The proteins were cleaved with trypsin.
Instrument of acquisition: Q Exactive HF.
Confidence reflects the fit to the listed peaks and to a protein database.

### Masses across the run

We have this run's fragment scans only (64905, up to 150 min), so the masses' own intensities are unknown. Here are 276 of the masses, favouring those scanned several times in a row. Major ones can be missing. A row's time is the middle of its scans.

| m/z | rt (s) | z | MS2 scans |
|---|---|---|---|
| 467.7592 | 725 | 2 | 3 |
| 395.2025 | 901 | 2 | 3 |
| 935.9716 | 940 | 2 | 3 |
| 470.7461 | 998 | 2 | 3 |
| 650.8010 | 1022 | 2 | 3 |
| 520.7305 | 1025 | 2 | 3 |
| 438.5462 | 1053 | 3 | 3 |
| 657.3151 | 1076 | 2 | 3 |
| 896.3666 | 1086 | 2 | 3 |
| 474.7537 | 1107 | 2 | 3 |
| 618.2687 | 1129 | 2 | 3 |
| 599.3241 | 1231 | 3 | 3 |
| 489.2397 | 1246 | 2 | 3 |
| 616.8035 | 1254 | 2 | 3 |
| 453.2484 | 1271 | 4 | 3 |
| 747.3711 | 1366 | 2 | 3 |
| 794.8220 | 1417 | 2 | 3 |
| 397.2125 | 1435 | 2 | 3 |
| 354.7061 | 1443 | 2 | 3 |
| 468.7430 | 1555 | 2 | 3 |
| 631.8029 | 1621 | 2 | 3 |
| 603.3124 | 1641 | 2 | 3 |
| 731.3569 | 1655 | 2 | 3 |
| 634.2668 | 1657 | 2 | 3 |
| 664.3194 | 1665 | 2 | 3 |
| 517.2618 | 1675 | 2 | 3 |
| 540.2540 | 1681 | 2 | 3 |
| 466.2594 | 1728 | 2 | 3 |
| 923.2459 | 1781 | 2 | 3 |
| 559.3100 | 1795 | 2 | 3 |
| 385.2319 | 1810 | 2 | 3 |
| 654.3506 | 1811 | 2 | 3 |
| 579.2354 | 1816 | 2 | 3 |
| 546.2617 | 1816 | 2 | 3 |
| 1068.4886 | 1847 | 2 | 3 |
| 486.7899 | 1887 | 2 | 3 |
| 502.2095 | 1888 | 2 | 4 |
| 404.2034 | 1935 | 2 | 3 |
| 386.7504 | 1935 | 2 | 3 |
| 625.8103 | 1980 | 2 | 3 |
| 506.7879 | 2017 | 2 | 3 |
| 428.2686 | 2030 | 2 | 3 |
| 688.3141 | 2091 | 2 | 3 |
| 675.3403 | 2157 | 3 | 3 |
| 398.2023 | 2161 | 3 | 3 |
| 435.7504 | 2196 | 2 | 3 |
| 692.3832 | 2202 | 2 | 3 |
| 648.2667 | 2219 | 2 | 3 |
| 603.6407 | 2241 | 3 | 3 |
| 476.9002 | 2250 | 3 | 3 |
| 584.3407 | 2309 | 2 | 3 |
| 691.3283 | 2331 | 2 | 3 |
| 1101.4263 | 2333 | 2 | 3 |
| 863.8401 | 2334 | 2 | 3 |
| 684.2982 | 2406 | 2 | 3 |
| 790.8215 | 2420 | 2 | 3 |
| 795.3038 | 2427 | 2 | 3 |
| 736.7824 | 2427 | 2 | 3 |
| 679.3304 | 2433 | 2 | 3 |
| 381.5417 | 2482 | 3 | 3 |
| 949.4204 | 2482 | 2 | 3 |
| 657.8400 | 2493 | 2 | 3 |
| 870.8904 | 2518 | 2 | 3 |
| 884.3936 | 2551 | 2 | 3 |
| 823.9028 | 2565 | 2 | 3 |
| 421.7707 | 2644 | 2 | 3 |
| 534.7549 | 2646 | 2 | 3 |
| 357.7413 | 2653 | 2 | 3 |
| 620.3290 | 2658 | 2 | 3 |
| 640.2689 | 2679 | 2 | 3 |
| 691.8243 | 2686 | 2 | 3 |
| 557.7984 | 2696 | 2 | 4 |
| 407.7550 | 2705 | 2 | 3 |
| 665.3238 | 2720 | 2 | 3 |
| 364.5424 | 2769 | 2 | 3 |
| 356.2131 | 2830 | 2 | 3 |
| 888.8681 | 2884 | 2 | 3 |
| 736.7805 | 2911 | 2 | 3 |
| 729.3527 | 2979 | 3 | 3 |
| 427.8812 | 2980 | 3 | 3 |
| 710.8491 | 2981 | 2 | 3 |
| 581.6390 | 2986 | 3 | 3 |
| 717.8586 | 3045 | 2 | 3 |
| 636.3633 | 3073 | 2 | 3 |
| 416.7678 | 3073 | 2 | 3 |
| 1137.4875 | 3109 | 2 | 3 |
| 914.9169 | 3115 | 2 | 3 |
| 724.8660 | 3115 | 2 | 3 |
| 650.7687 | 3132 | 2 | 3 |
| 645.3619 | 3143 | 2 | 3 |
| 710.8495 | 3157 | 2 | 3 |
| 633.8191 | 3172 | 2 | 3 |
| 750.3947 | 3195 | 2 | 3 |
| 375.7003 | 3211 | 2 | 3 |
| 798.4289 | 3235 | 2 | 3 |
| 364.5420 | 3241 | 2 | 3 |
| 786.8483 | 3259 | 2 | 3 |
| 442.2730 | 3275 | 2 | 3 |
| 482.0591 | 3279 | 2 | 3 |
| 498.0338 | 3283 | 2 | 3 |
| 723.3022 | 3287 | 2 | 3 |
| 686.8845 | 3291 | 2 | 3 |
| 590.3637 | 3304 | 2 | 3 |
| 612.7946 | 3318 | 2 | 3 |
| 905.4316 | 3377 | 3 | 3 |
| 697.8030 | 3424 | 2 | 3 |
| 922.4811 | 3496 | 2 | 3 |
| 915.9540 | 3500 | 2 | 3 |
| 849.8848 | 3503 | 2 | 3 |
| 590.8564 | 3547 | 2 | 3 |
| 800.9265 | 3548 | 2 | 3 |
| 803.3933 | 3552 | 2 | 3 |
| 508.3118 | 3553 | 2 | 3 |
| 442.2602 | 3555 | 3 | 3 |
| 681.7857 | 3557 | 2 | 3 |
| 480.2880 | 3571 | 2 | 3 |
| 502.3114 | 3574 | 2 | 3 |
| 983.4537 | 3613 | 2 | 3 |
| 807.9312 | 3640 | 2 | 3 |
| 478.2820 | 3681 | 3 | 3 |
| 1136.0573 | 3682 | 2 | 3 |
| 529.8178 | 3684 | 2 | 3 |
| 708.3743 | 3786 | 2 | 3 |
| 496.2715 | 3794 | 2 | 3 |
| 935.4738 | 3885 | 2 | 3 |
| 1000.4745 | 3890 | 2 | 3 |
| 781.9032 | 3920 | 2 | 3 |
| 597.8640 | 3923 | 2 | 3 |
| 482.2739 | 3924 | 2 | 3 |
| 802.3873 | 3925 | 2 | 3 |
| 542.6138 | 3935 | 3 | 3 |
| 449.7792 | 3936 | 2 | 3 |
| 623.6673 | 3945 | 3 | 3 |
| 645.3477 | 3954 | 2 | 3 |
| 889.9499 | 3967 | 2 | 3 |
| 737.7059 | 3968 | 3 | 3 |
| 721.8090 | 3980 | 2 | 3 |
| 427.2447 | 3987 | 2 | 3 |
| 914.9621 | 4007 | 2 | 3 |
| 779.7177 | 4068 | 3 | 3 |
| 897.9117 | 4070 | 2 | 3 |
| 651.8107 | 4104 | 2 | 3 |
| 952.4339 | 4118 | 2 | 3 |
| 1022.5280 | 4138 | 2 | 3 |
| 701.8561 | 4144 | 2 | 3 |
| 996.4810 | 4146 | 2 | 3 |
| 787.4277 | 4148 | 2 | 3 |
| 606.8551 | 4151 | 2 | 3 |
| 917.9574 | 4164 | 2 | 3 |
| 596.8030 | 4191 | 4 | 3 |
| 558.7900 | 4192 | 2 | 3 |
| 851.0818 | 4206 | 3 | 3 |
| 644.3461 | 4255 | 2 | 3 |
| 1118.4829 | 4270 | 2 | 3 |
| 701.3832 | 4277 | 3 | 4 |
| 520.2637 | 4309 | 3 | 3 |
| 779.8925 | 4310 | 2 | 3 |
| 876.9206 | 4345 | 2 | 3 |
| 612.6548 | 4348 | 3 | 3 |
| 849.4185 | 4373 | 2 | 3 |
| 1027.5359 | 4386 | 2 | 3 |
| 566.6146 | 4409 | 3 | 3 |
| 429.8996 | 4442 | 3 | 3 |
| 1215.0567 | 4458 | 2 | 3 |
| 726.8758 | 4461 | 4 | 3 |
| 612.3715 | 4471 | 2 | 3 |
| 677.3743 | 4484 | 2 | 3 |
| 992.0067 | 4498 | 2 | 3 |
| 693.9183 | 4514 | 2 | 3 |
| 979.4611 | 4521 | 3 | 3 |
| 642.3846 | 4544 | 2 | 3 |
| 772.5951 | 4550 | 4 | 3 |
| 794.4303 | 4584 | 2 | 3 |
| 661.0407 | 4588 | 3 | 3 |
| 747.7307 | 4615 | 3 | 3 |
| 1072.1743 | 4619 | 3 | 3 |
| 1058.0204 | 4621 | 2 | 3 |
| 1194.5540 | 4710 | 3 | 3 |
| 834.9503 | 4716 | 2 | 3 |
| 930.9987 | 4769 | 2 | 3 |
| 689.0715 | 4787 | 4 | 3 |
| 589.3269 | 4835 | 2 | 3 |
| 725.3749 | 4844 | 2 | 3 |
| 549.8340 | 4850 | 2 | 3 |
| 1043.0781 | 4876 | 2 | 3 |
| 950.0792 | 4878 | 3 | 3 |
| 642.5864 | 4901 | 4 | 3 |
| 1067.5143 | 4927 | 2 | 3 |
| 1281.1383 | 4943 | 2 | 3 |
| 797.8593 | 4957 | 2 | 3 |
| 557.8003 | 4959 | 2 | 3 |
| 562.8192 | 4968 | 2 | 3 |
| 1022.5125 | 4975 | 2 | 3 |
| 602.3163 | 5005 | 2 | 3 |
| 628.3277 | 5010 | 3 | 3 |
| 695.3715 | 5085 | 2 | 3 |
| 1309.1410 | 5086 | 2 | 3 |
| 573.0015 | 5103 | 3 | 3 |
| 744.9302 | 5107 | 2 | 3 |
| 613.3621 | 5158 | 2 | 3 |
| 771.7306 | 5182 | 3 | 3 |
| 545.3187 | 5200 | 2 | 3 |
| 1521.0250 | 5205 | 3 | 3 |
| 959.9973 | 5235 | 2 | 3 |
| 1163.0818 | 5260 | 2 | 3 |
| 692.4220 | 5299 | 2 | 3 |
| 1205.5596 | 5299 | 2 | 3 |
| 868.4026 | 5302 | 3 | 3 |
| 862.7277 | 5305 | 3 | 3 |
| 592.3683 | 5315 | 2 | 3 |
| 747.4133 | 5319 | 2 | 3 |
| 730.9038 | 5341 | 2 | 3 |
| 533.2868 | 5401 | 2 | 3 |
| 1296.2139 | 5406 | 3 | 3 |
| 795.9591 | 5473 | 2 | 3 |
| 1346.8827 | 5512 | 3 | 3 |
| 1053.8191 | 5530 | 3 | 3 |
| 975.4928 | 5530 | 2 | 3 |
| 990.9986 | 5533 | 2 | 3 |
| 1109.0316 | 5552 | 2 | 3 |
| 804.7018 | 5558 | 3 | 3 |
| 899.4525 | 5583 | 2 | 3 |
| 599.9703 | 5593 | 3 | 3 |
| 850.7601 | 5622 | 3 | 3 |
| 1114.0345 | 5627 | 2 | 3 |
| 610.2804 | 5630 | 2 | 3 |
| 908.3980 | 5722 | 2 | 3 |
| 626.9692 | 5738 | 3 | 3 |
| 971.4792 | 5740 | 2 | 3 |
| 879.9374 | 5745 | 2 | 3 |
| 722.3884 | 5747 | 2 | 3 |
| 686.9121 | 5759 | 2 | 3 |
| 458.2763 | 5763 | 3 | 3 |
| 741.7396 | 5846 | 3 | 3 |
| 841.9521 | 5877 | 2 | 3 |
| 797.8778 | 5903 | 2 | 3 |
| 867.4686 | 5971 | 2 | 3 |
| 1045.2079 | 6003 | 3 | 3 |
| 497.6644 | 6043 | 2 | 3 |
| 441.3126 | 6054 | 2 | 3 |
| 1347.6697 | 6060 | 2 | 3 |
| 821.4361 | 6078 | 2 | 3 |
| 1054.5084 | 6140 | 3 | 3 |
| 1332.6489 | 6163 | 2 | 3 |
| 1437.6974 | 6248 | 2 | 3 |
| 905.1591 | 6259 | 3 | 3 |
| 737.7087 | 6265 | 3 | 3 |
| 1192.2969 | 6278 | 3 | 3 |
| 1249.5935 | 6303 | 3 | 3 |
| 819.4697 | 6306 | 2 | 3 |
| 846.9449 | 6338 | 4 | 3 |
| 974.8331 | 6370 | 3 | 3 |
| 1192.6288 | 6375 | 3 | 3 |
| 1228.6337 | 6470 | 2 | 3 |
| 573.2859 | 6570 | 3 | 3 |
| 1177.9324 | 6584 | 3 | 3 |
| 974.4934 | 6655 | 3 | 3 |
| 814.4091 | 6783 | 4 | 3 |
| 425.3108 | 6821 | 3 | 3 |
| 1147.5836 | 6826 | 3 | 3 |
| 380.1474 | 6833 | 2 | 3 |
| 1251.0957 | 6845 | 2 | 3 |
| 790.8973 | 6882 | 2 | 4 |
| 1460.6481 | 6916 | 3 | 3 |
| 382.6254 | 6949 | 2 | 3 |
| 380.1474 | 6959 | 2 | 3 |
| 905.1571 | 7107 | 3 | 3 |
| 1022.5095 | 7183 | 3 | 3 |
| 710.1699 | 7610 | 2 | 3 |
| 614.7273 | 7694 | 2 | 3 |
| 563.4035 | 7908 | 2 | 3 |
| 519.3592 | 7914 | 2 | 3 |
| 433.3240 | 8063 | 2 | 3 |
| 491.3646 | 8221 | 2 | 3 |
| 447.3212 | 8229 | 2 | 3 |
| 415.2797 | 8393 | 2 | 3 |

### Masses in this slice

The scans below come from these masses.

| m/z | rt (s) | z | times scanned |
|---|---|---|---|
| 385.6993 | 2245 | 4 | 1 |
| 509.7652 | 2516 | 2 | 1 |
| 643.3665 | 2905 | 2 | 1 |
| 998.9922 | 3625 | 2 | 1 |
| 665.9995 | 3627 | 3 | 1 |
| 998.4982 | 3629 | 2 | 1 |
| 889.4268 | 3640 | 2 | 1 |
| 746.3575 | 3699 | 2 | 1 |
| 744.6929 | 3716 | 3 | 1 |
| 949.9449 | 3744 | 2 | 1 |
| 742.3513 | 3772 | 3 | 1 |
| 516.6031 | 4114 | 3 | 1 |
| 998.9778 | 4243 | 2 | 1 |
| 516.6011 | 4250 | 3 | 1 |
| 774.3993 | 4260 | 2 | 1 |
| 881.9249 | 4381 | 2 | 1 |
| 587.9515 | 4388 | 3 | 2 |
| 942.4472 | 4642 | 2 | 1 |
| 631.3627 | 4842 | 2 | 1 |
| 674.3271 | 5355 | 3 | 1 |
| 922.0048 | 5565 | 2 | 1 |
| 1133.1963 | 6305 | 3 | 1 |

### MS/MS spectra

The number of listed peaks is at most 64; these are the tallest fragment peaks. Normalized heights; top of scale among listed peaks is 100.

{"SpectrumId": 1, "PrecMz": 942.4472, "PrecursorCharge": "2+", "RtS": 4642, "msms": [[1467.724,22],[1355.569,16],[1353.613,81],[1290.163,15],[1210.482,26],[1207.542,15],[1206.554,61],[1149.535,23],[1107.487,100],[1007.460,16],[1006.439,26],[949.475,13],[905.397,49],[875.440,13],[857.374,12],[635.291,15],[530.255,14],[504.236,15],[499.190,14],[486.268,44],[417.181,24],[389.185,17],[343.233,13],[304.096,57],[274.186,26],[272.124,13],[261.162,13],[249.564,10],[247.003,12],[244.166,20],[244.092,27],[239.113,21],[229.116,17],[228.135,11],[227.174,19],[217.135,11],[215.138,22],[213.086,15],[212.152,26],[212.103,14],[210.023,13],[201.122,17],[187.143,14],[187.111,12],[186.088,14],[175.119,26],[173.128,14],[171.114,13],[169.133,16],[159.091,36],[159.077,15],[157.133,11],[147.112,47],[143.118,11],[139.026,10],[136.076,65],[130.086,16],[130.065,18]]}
Marked peaks: {"1107.487": "y10", "1353.613": "y12", "1206.554": "y11", "304.096": "b3", "905.397": "y8", "175.119": "y1", "1006.439": "y9", "417.181": "b4", "389.185": "a4", "504.236": "y4", "530.255": "b5"}
Sequence: GMDIIFVTTANTDEEAR isolated at M+1 (0.99)

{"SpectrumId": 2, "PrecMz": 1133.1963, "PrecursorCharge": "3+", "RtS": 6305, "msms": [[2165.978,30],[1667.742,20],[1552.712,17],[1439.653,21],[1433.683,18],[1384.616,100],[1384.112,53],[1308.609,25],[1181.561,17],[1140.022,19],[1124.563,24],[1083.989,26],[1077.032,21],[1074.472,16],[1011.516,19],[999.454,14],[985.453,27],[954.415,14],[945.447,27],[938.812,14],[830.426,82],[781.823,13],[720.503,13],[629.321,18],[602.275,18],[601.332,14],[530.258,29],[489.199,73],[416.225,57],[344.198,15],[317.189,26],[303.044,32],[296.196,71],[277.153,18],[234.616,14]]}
Marked peaks: {"1384.616": "y24^2 isotope", "830.426": "y8", "296.196": "int. PVV", "1384.112": "y24^2", "2165.978": "y19", "530.258": "b5", "945.447": "y9", "317.189": "y3", "1308.609": "y12", "1439.653": "y13", "1667.742": "y15", "1140.022": "y20^2", "602.275": "int. PDFEI", "629.321": "b6", "1552.712": "y14", "1074.472": "y19-H2O^2"}
Sequence: FGEPVVPDFEIPYHTDIMESFDGIDLDAAR isolated at M+2 (0.90)

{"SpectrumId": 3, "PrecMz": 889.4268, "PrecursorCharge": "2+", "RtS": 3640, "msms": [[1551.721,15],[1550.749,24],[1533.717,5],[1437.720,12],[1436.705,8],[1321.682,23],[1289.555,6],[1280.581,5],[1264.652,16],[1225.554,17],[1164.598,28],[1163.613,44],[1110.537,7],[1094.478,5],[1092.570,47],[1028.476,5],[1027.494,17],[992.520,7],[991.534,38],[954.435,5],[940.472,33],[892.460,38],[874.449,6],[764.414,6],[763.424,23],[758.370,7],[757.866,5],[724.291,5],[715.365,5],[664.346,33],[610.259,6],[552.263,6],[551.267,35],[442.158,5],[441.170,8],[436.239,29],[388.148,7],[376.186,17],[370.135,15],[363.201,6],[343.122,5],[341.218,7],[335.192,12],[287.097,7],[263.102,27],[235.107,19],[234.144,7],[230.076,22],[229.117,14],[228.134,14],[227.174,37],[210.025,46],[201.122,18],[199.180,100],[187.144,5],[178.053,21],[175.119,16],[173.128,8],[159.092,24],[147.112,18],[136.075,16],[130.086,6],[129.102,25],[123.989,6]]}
Marked peaks: {"940.472": "y9", "263.102": "b2", "235.107": "a2", "376.186": "b3", "1027.494": "y10", "175.119": "y1", "758.370": "y14^2", "1110.537": "y11-CH4SO", "1289.555": "y12", "715.365": "y6"}
Sequence: DFLLDM(ox)SPAGGQAHFR (0.90)
Probable co-eluting peptide: LINDGTATVEVLDTTSK/2 at m/z 888.97, with y1 147.112, b2 227.174, y2 234.144, y3 335.192, b3 341.218, y4 436.239, y5 551.267, y6 664.346, y8 892.460, y9 991.534, y10 1092.570, y11 1163.613, y12 1264.652, y13 1321.682, y14 1436.705, y15 1550.749

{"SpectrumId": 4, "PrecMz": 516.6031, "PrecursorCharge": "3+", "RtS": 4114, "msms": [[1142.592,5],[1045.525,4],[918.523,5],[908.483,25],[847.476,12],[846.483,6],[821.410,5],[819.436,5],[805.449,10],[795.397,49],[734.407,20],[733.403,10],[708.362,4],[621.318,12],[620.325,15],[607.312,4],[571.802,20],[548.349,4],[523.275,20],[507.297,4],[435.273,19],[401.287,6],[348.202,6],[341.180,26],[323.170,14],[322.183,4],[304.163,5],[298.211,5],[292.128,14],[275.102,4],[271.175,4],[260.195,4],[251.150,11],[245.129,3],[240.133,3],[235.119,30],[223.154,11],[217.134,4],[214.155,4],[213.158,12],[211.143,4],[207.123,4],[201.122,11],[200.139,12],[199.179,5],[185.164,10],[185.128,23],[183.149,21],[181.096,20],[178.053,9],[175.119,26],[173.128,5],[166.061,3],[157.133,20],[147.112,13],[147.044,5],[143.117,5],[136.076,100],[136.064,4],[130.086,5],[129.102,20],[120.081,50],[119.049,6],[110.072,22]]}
Marked peaks: {"136.076": "imm Y", "120.081": "imm F", "795.397": "y7", "235.119": "int. PH", "175.119": "y1", "908.483": "y8", "110.072": "imm H", "183.149": "int. IP-CO", "523.275": "y9^2", "734.407": "b6-H2O", "571.802": "y10^2", "435.273": "y3", "292.128": "b2", "621.318": "b5-H2O", "201.122": "int. IS", "251.150": "int. HI", "223.154": "int. HI-CO", "348.202": "int. IPH", "304.163": "y5^2", "173.128": "int. IS-CO", "1142.592": "y10", "211.143": "int. IP", "207.123": "int. PH-CO", "607.312": "y5", "275.102": "b2-NH3", "322.183": "y2", "1045.525": "y9", "708.362": "y6"}
Sequence: YQIPHISTGDIFR isolated at M+1 (0.70); or YEIPHISTGDIFR (0.20)
Another sequence also explains some of the peaks.

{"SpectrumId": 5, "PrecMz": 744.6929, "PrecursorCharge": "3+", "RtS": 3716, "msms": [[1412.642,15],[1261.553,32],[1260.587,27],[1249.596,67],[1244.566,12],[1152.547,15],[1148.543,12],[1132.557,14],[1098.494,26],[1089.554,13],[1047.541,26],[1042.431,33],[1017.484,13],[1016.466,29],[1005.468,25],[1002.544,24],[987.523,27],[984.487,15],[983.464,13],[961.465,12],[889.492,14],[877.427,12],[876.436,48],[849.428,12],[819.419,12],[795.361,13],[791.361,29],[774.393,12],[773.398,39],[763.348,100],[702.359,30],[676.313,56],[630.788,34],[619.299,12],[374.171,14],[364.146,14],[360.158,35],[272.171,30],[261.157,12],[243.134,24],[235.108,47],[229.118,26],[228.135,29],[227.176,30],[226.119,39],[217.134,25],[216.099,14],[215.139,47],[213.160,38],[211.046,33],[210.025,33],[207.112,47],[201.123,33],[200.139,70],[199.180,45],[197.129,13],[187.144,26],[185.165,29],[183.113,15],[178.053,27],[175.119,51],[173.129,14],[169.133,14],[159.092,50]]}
Marked peaks: {"763.348": "y7", "1249.596": "y11", "676.313": "y6", "175.119": "y1", "876.436": "y8", "235.108": "b2", "207.112": "a2", "1005.468": "y9", "1152.547": "y10", "1412.642": "y12", "374.171": "int. PFE", "364.146": "b3", "983.464": "b8", "619.299": "y5"}
Sequence: YAELTNKYPFELSGGQMQR (0.90)

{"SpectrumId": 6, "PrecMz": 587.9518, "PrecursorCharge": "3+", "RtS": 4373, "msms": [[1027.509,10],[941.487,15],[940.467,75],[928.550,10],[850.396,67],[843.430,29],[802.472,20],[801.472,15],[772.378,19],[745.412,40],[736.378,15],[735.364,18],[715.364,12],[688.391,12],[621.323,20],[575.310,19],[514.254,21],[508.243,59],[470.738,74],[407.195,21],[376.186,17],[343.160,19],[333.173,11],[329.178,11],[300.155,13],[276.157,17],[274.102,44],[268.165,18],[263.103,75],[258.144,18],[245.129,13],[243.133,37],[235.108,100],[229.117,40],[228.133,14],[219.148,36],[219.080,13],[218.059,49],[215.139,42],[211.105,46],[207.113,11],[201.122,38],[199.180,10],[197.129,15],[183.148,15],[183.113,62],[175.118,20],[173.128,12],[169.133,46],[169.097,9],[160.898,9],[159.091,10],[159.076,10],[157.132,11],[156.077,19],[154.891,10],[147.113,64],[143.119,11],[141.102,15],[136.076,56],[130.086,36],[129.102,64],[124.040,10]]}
Against scan 3, this peptide measures about 16.01 Da lighter. The peaks in common include scan 3's b2, b3, y1, y6, y9 and y10.
Marked peaks: {"235.108": "a2", "940.467": "y9", "263.103": "b2", "470.738": "y9^2", "843.430": "y8", "514.254": "y10^2", "175.118": "y1", "772.378": "y7", "376.186": "b3", "715.364": "y6", "1027.509": "y10"}
Sequence: DFLLDMSPAGGQAHFR (0.99)

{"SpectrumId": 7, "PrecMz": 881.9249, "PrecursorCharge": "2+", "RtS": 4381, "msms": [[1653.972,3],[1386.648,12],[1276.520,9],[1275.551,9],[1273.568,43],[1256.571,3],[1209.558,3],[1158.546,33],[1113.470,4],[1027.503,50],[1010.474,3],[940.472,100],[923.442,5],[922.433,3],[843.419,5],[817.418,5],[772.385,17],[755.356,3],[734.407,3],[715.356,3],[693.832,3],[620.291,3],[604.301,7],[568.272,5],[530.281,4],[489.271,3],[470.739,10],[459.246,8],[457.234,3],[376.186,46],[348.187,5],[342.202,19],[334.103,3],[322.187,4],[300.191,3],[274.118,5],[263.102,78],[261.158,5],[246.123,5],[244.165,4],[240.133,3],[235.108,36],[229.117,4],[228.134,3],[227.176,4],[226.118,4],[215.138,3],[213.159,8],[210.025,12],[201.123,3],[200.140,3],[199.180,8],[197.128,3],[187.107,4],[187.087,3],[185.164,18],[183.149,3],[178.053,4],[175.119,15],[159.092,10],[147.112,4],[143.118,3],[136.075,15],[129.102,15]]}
Marked peaks: {"940.472": "y9", "263.102": "b2", "1027.503": "y10", "376.186": "b3", "1273.568": "y12", "235.108": "a2", "1158.546": "y11", "342.202": "int. LLD", "772.385": "y7", "175.119": "y1", "1386.648": "y13", "470.739": "y9^2", "199.180": "int. LL-CO", "459.246": "y3", "604.301": "b5", "261.158": "int. FL", "348.187": "a3", "843.419": "y8", "923.442": "y9-NH3", "227.176": "int. LL", "322.187": "y2", "229.117": "int. LD", "530.281": "y4", "226.118": "int. PAG", "755.356": "y7-NH3", "489.271": "b4", "1010.474": "y10-NH3", "693.832": "y13^2", "715.356": "y6", "201.123": "int. LD-CO"}
Sequence: DFLLDMSPAGGQAHFR isolated at M+1 (0.99)

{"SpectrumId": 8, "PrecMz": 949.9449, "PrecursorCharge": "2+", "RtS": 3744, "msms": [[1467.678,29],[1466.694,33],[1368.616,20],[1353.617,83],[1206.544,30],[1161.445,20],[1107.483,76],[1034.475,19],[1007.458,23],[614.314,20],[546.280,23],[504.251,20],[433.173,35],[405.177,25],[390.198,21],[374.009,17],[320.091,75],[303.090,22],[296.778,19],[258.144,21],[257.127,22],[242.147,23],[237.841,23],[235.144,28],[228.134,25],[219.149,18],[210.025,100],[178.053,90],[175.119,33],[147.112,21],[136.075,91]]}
Marked peaks: {"1353.617": "y12", "1107.483": "y10", "320.091": "b3", "433.173": "b4", "1466.694": "y13", "175.119": "y1", "1206.544": "y11", "405.177": "a4", "504.251": "y4"}
Sequence: GM(ox)DIIFVTTANTDEEAR (0.90)

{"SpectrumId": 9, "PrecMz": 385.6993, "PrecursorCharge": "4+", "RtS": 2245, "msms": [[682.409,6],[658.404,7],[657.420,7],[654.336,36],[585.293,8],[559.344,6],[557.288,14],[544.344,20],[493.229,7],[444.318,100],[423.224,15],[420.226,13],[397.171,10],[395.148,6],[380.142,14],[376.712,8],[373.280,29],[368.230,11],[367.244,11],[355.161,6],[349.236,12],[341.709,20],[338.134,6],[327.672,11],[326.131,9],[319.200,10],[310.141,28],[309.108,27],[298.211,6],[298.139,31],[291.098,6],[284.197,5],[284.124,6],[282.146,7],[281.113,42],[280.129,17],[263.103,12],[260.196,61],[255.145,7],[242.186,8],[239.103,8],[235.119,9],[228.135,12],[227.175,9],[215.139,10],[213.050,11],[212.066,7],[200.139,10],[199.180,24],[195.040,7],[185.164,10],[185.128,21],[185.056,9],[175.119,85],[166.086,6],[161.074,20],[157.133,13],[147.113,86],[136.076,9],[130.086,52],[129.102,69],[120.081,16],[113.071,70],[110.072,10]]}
Marked peaks: {"147.113": "y1", "129.102": "y1-H2O", "260.196": "y2", "130.086": "y1-NH3", "654.336": "y5", "161.074": "a2", "557.288": "y4", "420.226": "y3", "327.672": "y5^2", "110.072": "imm H", "242.186": "y2-H2O", "395.148": "int. PHC(cam)"}
Sequence: GMNDKLNIPHC(cam)IK (0.90)

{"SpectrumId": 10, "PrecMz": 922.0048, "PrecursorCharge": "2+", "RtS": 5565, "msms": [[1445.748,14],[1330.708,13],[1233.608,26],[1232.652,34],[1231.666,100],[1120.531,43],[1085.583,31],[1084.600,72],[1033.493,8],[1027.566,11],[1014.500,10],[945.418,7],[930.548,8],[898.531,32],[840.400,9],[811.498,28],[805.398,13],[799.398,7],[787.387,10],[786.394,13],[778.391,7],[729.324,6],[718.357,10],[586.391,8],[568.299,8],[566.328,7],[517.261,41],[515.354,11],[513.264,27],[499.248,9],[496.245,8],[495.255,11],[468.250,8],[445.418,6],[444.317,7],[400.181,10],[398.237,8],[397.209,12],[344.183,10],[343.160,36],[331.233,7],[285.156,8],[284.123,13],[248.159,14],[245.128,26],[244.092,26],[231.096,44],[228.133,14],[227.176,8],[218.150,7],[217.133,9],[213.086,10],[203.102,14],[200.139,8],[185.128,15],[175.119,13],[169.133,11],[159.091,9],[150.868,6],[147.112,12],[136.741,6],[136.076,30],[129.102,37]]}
Marked peaks: {"1231.666": "y13", "1084.600": "y12", "129.102": "y1-H2O", "343.160": "int. VQD", "898.531": "y10", "811.498": "y9", "513.264": "b5", "1445.748": "y15", "147.112": "y1", "515.354": "y5", "495.255": "b5-H2O", "1027.566": "y11", "400.181": "int. GVQD", "398.237": "b4", "200.139": "y2-H2O", "285.156": "int. GVQ", "496.245": "b5-NH3", "586.391": "y6", "799.398": "b8-NH3", "218.150": "y2", "331.233": "y3", "444.317": "y4"}
Sequence: IGVQDVFGESGPAAALLAK (0.99)

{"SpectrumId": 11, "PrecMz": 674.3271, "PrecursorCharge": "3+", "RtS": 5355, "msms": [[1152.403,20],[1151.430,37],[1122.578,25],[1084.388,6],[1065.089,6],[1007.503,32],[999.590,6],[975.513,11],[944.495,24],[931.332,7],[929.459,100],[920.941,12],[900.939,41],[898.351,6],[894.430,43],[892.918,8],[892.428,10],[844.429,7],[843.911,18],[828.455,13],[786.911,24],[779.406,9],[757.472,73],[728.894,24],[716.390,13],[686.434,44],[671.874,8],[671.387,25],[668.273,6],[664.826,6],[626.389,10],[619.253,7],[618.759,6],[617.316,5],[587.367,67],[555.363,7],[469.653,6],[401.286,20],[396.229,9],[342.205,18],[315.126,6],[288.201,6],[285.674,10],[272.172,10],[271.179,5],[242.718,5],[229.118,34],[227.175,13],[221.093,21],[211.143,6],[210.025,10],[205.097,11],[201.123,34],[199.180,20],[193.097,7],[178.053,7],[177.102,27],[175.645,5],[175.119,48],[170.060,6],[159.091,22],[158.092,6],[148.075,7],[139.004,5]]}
Marked peaks: {"929.459": "y16^2", "757.472": "y6", "587.367": "y4", "175.119": "y1", "686.434": "y5", "900.939": "y15^2", "1151.430": "b10", "671.387": "y11^2", "728.894": "y12^2", "159.091": "imm W", "221.093": "b2", "199.180": "int. LL-CO", "401.286": "y3", "843.911": "y14^2", "227.175": "int. LL", "920.941": "y16-NH3^2", "285.674": "y4-NH3^2", "892.428": "y15-NH3^2", "193.097": "a2", "288.201": "y2", "158.092": "y1-NH3", "668.273": "b12^2", "999.590": "y8", "271.179": "y2-NH3"}
Sequence: YGNDDDRADEIAVWLLR (0.99)

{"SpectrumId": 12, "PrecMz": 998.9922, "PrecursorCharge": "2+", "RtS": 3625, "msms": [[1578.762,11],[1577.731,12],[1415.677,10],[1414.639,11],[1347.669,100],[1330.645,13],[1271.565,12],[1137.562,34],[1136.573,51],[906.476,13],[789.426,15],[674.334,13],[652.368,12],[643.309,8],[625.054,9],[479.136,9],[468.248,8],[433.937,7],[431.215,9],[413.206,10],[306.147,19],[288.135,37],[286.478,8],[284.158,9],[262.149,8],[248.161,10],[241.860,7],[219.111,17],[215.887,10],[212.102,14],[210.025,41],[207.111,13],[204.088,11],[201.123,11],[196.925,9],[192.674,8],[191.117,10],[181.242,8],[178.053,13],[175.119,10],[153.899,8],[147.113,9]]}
Marked peaks: {"1347.669": "y12", "1136.573": "y10", "288.135": "b3-H2O", "306.147": "b3", "219.111": "b2", "789.426": "y7", "212.102": "int. PN", "674.334": "y12^2", "1330.645": "y12-NH3", "652.368": "y6", "201.123": "int. SL", "191.117": "a2", "248.161": "y2", "147.113": "y1", "431.215": "int. SLTE"}
Sequence: FASLTEPNPSYHGISFTK isolated at M+1 (0.99)

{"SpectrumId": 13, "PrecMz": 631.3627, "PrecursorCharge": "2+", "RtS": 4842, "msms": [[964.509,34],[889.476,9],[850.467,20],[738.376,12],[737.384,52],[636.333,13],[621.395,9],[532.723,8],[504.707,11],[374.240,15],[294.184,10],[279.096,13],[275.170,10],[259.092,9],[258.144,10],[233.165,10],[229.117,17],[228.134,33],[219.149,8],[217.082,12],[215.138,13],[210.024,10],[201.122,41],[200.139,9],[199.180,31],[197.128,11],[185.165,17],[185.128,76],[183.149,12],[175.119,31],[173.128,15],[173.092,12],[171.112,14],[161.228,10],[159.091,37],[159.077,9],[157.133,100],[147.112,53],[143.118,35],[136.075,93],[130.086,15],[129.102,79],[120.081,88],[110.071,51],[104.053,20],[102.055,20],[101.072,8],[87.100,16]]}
Marked peaks: {"157.133": "a2", "120.081": "imm F", "129.102": "y1-H2O", "185.128": "b2", "147.112": "y1", "737.384": "y6", "964.509": "y8", "850.467": "y7", "130.086": "y1-NH3", "374.240": "y3", "636.333": "y5", "258.144": "y2-NH3", "275.170": "y2", "101.072": "imm Q"}
Sequence: ALLNLTDFVQK (0.99)

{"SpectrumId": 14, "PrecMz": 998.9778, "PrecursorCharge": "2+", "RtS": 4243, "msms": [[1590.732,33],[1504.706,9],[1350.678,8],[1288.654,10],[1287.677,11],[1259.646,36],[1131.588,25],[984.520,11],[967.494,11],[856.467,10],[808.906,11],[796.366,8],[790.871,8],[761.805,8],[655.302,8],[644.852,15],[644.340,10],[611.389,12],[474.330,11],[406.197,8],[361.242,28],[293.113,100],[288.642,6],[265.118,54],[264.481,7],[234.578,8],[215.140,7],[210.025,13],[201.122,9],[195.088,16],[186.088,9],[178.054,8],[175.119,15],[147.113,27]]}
Marked peaks: {"293.113": "b2", "265.118": "a2", "1259.646": "y11", "1590.732": "y14", "361.242": "y3", "147.113": "y1", "1131.588": "y9", "611.389": "y5", "967.494": "y8-NH3", "474.330": "y4", "984.520": "y8", "856.467": "y7", "201.122": "int. LS", "406.197": "b3", "761.805": "b13^2", "215.140": "int. IT"}
Sequence: YELSDEGAFQNMHITLK isolated at M+1 (0.99)

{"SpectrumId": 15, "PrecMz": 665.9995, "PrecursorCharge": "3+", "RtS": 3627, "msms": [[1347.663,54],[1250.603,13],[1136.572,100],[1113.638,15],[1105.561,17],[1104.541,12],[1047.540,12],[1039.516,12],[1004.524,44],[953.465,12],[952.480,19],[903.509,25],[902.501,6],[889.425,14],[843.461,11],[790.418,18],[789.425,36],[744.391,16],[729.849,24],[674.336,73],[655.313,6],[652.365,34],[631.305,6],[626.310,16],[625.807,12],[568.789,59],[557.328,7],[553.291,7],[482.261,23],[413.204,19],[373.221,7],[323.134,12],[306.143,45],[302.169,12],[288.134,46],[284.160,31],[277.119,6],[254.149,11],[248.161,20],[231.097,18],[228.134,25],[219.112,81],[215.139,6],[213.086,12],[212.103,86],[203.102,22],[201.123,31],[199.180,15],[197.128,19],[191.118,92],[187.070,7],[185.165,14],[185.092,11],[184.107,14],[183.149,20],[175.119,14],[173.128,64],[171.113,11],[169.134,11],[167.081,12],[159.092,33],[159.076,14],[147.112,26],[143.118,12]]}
Marked peaks: {"1136.572": "y10", "191.118": "a2", "212.103": "int. PN", "219.112": "b2", "674.336": "y12^2", "173.128": "int. SL-CO", "568.789": "y10^2", "1347.663": "y12", "288.134": "b3-H2O", "306.143": "b3", "789.425": "y7", "652.365": "y6", "201.123": "int. SL", "284.160": "int. SLT-H2O", "147.112": "y1", "729.849": "y13-H2O^2", "482.261": "y4", "203.102": "int. TE-CO", "248.161": "y2", "197.128": "int. LT-H2O", "952.480": "y8", "231.097": "int. TE", "626.310": "y11^2 isotope", "184.107": "int. PN-CO", "159.076": "int. AS", "1250.603": "y11", "302.169": "int. SLT", "1039.516": "y9", "213.086": "int. TE-H2O", "625.807": "y11^2", "167.081": "int. PS-H2O", "143.118": "int. GI-CO", "171.113": "int. GI", "185.092": "int. PS", "655.313": "int. PSYHGI", "215.139": "int. LT", "631.305": "b6-H2O"}
Sequence: FASLTEPNPSYHGISFTK (0.99)

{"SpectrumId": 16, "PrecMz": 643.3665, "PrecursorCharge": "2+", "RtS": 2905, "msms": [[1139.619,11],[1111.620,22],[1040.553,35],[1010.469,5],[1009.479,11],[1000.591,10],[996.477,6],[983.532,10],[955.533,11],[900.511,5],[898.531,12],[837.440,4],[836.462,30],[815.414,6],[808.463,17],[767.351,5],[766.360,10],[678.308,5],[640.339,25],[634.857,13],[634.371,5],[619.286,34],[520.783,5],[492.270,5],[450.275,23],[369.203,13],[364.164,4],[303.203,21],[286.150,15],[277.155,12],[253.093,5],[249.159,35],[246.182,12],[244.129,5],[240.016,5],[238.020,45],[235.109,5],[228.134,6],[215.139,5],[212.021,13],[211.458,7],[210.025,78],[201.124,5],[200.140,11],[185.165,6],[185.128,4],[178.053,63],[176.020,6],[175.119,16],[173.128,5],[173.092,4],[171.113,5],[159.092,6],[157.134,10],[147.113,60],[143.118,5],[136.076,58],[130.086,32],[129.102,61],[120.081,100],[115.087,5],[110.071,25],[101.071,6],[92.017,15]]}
Marked peaks: {"120.081": "imm F", "129.102": "y1-H2O", "147.113": "y1", "1040.553": "b10", "130.086": "y1-NH3", "836.462": "b8", "640.339": "b6", "450.275": "y4", "1111.620": "y11-H2O", "303.203": "y3", "808.463": "a8", "286.150": "b2", "634.857": "precursor-NH3^2", "369.203": "b7^2", "246.182": "y2", "955.533": "a9", "1139.619": "b11", "1000.591": "y10", "983.532": "b9", "634.371": "precursor-H2O^2", "492.270": "b9^2", "520.783": "b10^2"}
Sequence: REPSLGPVFGVK (0.99)

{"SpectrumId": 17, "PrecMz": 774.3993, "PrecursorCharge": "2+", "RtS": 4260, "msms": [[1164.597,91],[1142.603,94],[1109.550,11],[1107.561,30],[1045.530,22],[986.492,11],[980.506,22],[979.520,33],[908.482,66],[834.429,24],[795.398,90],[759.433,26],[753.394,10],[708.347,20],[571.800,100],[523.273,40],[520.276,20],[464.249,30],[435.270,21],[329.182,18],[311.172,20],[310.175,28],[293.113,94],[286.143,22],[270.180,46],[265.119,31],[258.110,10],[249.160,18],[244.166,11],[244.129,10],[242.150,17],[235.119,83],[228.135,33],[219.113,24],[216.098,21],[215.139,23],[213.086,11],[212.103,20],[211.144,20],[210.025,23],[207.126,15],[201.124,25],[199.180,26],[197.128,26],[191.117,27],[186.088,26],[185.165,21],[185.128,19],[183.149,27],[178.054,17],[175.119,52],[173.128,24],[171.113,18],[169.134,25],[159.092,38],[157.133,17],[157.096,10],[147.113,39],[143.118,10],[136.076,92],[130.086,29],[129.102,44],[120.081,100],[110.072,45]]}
Marked peaks: {"120.081": "imm F", "571.800": "y10^2", "293.113": "b2", "1142.603": "y10", "136.076": "imm Y", "795.398": "y7", "235.119": "int. PH", "908.482": "y8", "175.119": "y1", "110.072": "imm H", "523.273": "y9^2", "265.119": "a2", "183.149": "int. IP-CO", "201.124": "int. IS", "173.128": "int. IS-CO", "1045.530": "y9", "435.270": "y3", "211.144": "int. IP", "207.126": "int. PH-CO", "753.394": "b6"}
Sequence: YEIPHISTGDIFR (0.99)

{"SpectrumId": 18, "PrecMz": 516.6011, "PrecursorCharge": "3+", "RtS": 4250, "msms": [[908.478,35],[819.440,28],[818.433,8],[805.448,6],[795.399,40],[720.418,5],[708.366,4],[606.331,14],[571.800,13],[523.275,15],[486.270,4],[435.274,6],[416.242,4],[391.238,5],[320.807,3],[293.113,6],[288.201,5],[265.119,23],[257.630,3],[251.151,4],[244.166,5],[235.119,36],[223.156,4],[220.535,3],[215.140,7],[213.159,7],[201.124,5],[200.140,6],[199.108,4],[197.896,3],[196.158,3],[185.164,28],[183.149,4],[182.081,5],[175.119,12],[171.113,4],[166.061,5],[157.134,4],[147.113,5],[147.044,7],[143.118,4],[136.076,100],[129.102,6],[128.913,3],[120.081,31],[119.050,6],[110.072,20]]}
Same neutral mass as scan 17, at another charge and at about the same time. The peaks in common include that scan's b2, y1, y3, y7, y8, y9^2 and y10^2.
Marked peaks: {"136.076": "imm Y", "795.399": "y7", "235.119": "int. PH", "908.478": "y8", "120.081": "imm F", "265.119": "a2", "110.072": "imm H", "523.275": "y9^2", "571.800": "y10^2", "175.119": "y1", "293.113": "b2", "435.274": "y3", "201.124": "int. IS", "708.366": "y6", "223.156": "int. HI-CO", "251.151": "int. HI"}
Sequence: YEIPHISTGDIFR (0.99)

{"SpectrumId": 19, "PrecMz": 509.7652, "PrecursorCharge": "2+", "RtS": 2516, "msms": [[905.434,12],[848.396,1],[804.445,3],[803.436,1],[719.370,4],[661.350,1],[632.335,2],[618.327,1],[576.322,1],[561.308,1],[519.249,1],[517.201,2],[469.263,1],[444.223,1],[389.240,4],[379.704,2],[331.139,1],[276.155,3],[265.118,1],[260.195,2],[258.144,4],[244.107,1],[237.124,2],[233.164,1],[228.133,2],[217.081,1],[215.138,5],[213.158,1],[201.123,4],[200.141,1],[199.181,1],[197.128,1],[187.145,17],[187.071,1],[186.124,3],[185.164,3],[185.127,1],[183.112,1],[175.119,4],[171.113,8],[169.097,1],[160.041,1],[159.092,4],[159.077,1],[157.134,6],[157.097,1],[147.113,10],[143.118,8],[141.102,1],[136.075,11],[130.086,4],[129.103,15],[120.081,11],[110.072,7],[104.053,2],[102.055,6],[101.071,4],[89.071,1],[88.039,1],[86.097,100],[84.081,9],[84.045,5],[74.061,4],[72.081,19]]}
Marked peaks: {"86.097": "imm L/I", "129.103": "y1-H2O", "905.434": "y8", "147.113": "y1", "84.081": "imm K-NH3", "171.113": "b2", "143.118": "a2", "102.055": "imm E", "84.045": "imm E-H2O", "130.086": "y1-NH3", "258.144": "y2-H2O", "389.240": "y3", "719.370": "y6", "159.092": "imm W", "276.155": "y2", "632.335": "y5", "331.139": "int. SGW", "187.071": "int. GE", "244.107": "int. GW", "217.081": "int. ES", "159.077": "int. GE-CO", "444.223": "int. SGWI"}
Sequence: IGESGWIEK (0.99)

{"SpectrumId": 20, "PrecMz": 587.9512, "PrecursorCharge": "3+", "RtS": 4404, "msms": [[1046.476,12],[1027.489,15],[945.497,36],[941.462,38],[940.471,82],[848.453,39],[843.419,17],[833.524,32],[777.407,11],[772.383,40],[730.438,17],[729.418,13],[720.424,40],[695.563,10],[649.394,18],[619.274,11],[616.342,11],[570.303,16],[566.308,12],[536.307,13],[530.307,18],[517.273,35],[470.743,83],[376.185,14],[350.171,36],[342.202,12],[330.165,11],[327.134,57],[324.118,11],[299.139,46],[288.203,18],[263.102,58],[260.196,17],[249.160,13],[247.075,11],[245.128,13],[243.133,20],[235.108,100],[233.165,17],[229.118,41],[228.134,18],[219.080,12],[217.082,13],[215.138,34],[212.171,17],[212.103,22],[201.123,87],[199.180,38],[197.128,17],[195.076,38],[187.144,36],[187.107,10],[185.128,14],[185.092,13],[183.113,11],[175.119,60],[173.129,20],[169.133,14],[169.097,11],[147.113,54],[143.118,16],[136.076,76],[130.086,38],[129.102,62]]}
Same precursor as scan 6. The peaks in common include that scan's b2, b3, y1, y7, y8, y9, y9^2 and y10.
Marked peaks: {"235.108": "a2", "470.743": "y9^2", "940.471": "y9", "175.119": "y1", "263.102": "b2", "772.383": "y7", "843.419": "y8", "1027.489": "y10", "376.185": "b3", "342.202": "int. LLD"}
Sequence: DFLLDMSPAGGQAHFR (0.90)

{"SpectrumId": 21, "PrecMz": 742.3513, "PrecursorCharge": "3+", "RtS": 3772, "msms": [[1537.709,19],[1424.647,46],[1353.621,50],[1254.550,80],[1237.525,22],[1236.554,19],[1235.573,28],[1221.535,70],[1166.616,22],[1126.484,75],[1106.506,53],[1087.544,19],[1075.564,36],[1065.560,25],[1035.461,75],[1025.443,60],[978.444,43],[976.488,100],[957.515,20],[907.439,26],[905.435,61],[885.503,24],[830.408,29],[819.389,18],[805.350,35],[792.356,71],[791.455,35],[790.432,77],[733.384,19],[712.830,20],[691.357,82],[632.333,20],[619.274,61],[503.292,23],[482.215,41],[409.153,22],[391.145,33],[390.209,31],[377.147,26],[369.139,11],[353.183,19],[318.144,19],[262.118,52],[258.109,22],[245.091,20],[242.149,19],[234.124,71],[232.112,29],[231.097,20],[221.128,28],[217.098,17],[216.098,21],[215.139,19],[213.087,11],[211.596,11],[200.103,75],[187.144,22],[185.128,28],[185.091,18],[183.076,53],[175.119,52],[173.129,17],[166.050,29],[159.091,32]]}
Marked peaks: {"1254.550": "y9", "1126.484": "y8", "200.103": "b2", "619.274": "y4", "1025.443": "y7", "183.076": "b2-NH3", "175.119": "y1", "1353.621": "y10", "1424.647": "y11", "482.215": "y3", "805.350": "y5", "159.091": "imm W", "1237.525": "y9-NH3", "712.830": "y11^2", "1236.554": "y9-H2O", "1537.709": "y12"}
Sequence: AQTEEQLAVQTGYWHC(cam)FR isolated at M+1 (0.99)

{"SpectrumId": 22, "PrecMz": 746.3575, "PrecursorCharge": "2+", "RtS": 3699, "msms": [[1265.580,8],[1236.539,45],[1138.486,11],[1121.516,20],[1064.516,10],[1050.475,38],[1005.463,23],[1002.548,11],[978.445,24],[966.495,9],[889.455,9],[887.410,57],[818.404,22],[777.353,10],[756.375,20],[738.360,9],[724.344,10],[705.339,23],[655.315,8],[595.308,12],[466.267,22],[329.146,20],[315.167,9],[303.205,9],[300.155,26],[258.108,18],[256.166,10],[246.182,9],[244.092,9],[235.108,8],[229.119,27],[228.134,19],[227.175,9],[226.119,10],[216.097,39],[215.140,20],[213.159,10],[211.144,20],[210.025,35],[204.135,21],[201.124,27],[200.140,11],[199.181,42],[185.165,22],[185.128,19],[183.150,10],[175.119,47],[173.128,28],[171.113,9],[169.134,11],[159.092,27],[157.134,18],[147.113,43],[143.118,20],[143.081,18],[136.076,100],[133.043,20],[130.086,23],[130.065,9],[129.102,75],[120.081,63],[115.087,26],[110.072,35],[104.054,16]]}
Marked peaks: {"136.076": "imm Y", "129.102": "y1-H2O", "887.410": "y7", "1236.539": "y10", "147.113": "y1", "1050.475": "y8", "115.087": "a2", "300.155": "int. AID", "130.086": "y1-NH3", "466.267": "y4", "1121.516": "y9", "143.081": "b2", "595.308": "y5", "724.344": "y6", "256.166": "b3", "303.205": "y3", "246.182": "y2"}
Sequence: AAIDAYYEEYGVK (0.99)

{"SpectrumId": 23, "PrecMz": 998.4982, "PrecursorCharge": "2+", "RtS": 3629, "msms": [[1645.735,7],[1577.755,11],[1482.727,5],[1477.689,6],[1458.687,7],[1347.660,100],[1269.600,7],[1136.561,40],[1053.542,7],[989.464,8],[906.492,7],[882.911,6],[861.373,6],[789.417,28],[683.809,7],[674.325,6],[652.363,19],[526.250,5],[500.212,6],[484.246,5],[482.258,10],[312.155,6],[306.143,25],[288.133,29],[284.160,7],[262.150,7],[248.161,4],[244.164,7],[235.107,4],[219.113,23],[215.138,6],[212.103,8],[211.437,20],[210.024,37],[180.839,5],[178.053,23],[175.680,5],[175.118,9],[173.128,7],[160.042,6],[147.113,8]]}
The same neutral mass as scan 15, at another charge and at about the same time. The peaks in common include scan 15's y1, y2, y4, y6, y7, y10, y12 and y12^2.
Marked peaks: {"1347.660": "y12", "1136.561": "y10", "288.133": "b3-H2O", "789.417": "y7", "306.143": "b3", "219.113": "b2", "652.363": "y6", "1577.755": "y14", "482.258": "y4", "989.464": "precursor-H2O^2", "147.113": "y1", "212.103": "int. PN", "1458.687": "y13-H2O", "674.325": "y12^2", "215.138": "int. LT", "235.107": "int. SF", "248.161": "y2"}
Sequence: FASLTEPNPSYHGISFTK (0.99)

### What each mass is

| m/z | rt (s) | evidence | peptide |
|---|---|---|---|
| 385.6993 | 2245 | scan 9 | GMNDKLNIPHC(cam)IK |
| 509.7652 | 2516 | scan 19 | IGESGWIEK |
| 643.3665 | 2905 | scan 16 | REPSLGPVFGVK |
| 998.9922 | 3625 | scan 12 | FASLTEPNPSYHGISFTK isolated at M+1 |
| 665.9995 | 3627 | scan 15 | FASLTEPNPSYHGISFTK |
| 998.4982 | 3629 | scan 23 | FASLTEPNPSYHGISFTK |
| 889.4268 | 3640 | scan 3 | DFLLDM(ox)SPAGGQAHFR |
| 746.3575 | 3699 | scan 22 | AAIDAYYEEYGVK |
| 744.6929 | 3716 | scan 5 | YAELTNKYPFELSGGQMQR |
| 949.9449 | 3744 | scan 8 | GM(ox)DIIFVTTANTDEEAR |
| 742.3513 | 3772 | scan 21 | AQTEEQLAVQTGYWHC(cam)FR isolated at M+1 |
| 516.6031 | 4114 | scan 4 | YQIPHISTGDIFR isolated at M+1 (uncertain) |
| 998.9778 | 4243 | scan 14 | YELSDEGAFQNMHITLK isolated at M+1 |
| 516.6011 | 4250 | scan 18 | YEIPHISTGDIFR |
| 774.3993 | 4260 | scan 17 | YEIPHISTGDIFR |
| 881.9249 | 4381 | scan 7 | DFLLDMSPAGGQAHFR isolated at M+1 |
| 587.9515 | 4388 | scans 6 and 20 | DFLLDMSPAGGQAHFR |
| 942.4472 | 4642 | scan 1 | GMDIIFVTTANTDEEAR isolated at M+1 |
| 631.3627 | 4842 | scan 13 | ALLNLTDFVQK |
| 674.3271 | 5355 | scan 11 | YGNDDDRADEIAVWLLR |
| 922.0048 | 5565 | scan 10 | IGVQDVFGESGPAAALLAK |
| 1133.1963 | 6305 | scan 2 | FGEPVVPDFEIPYHTDIMESFDGIDLDAAR isolated at M+2 |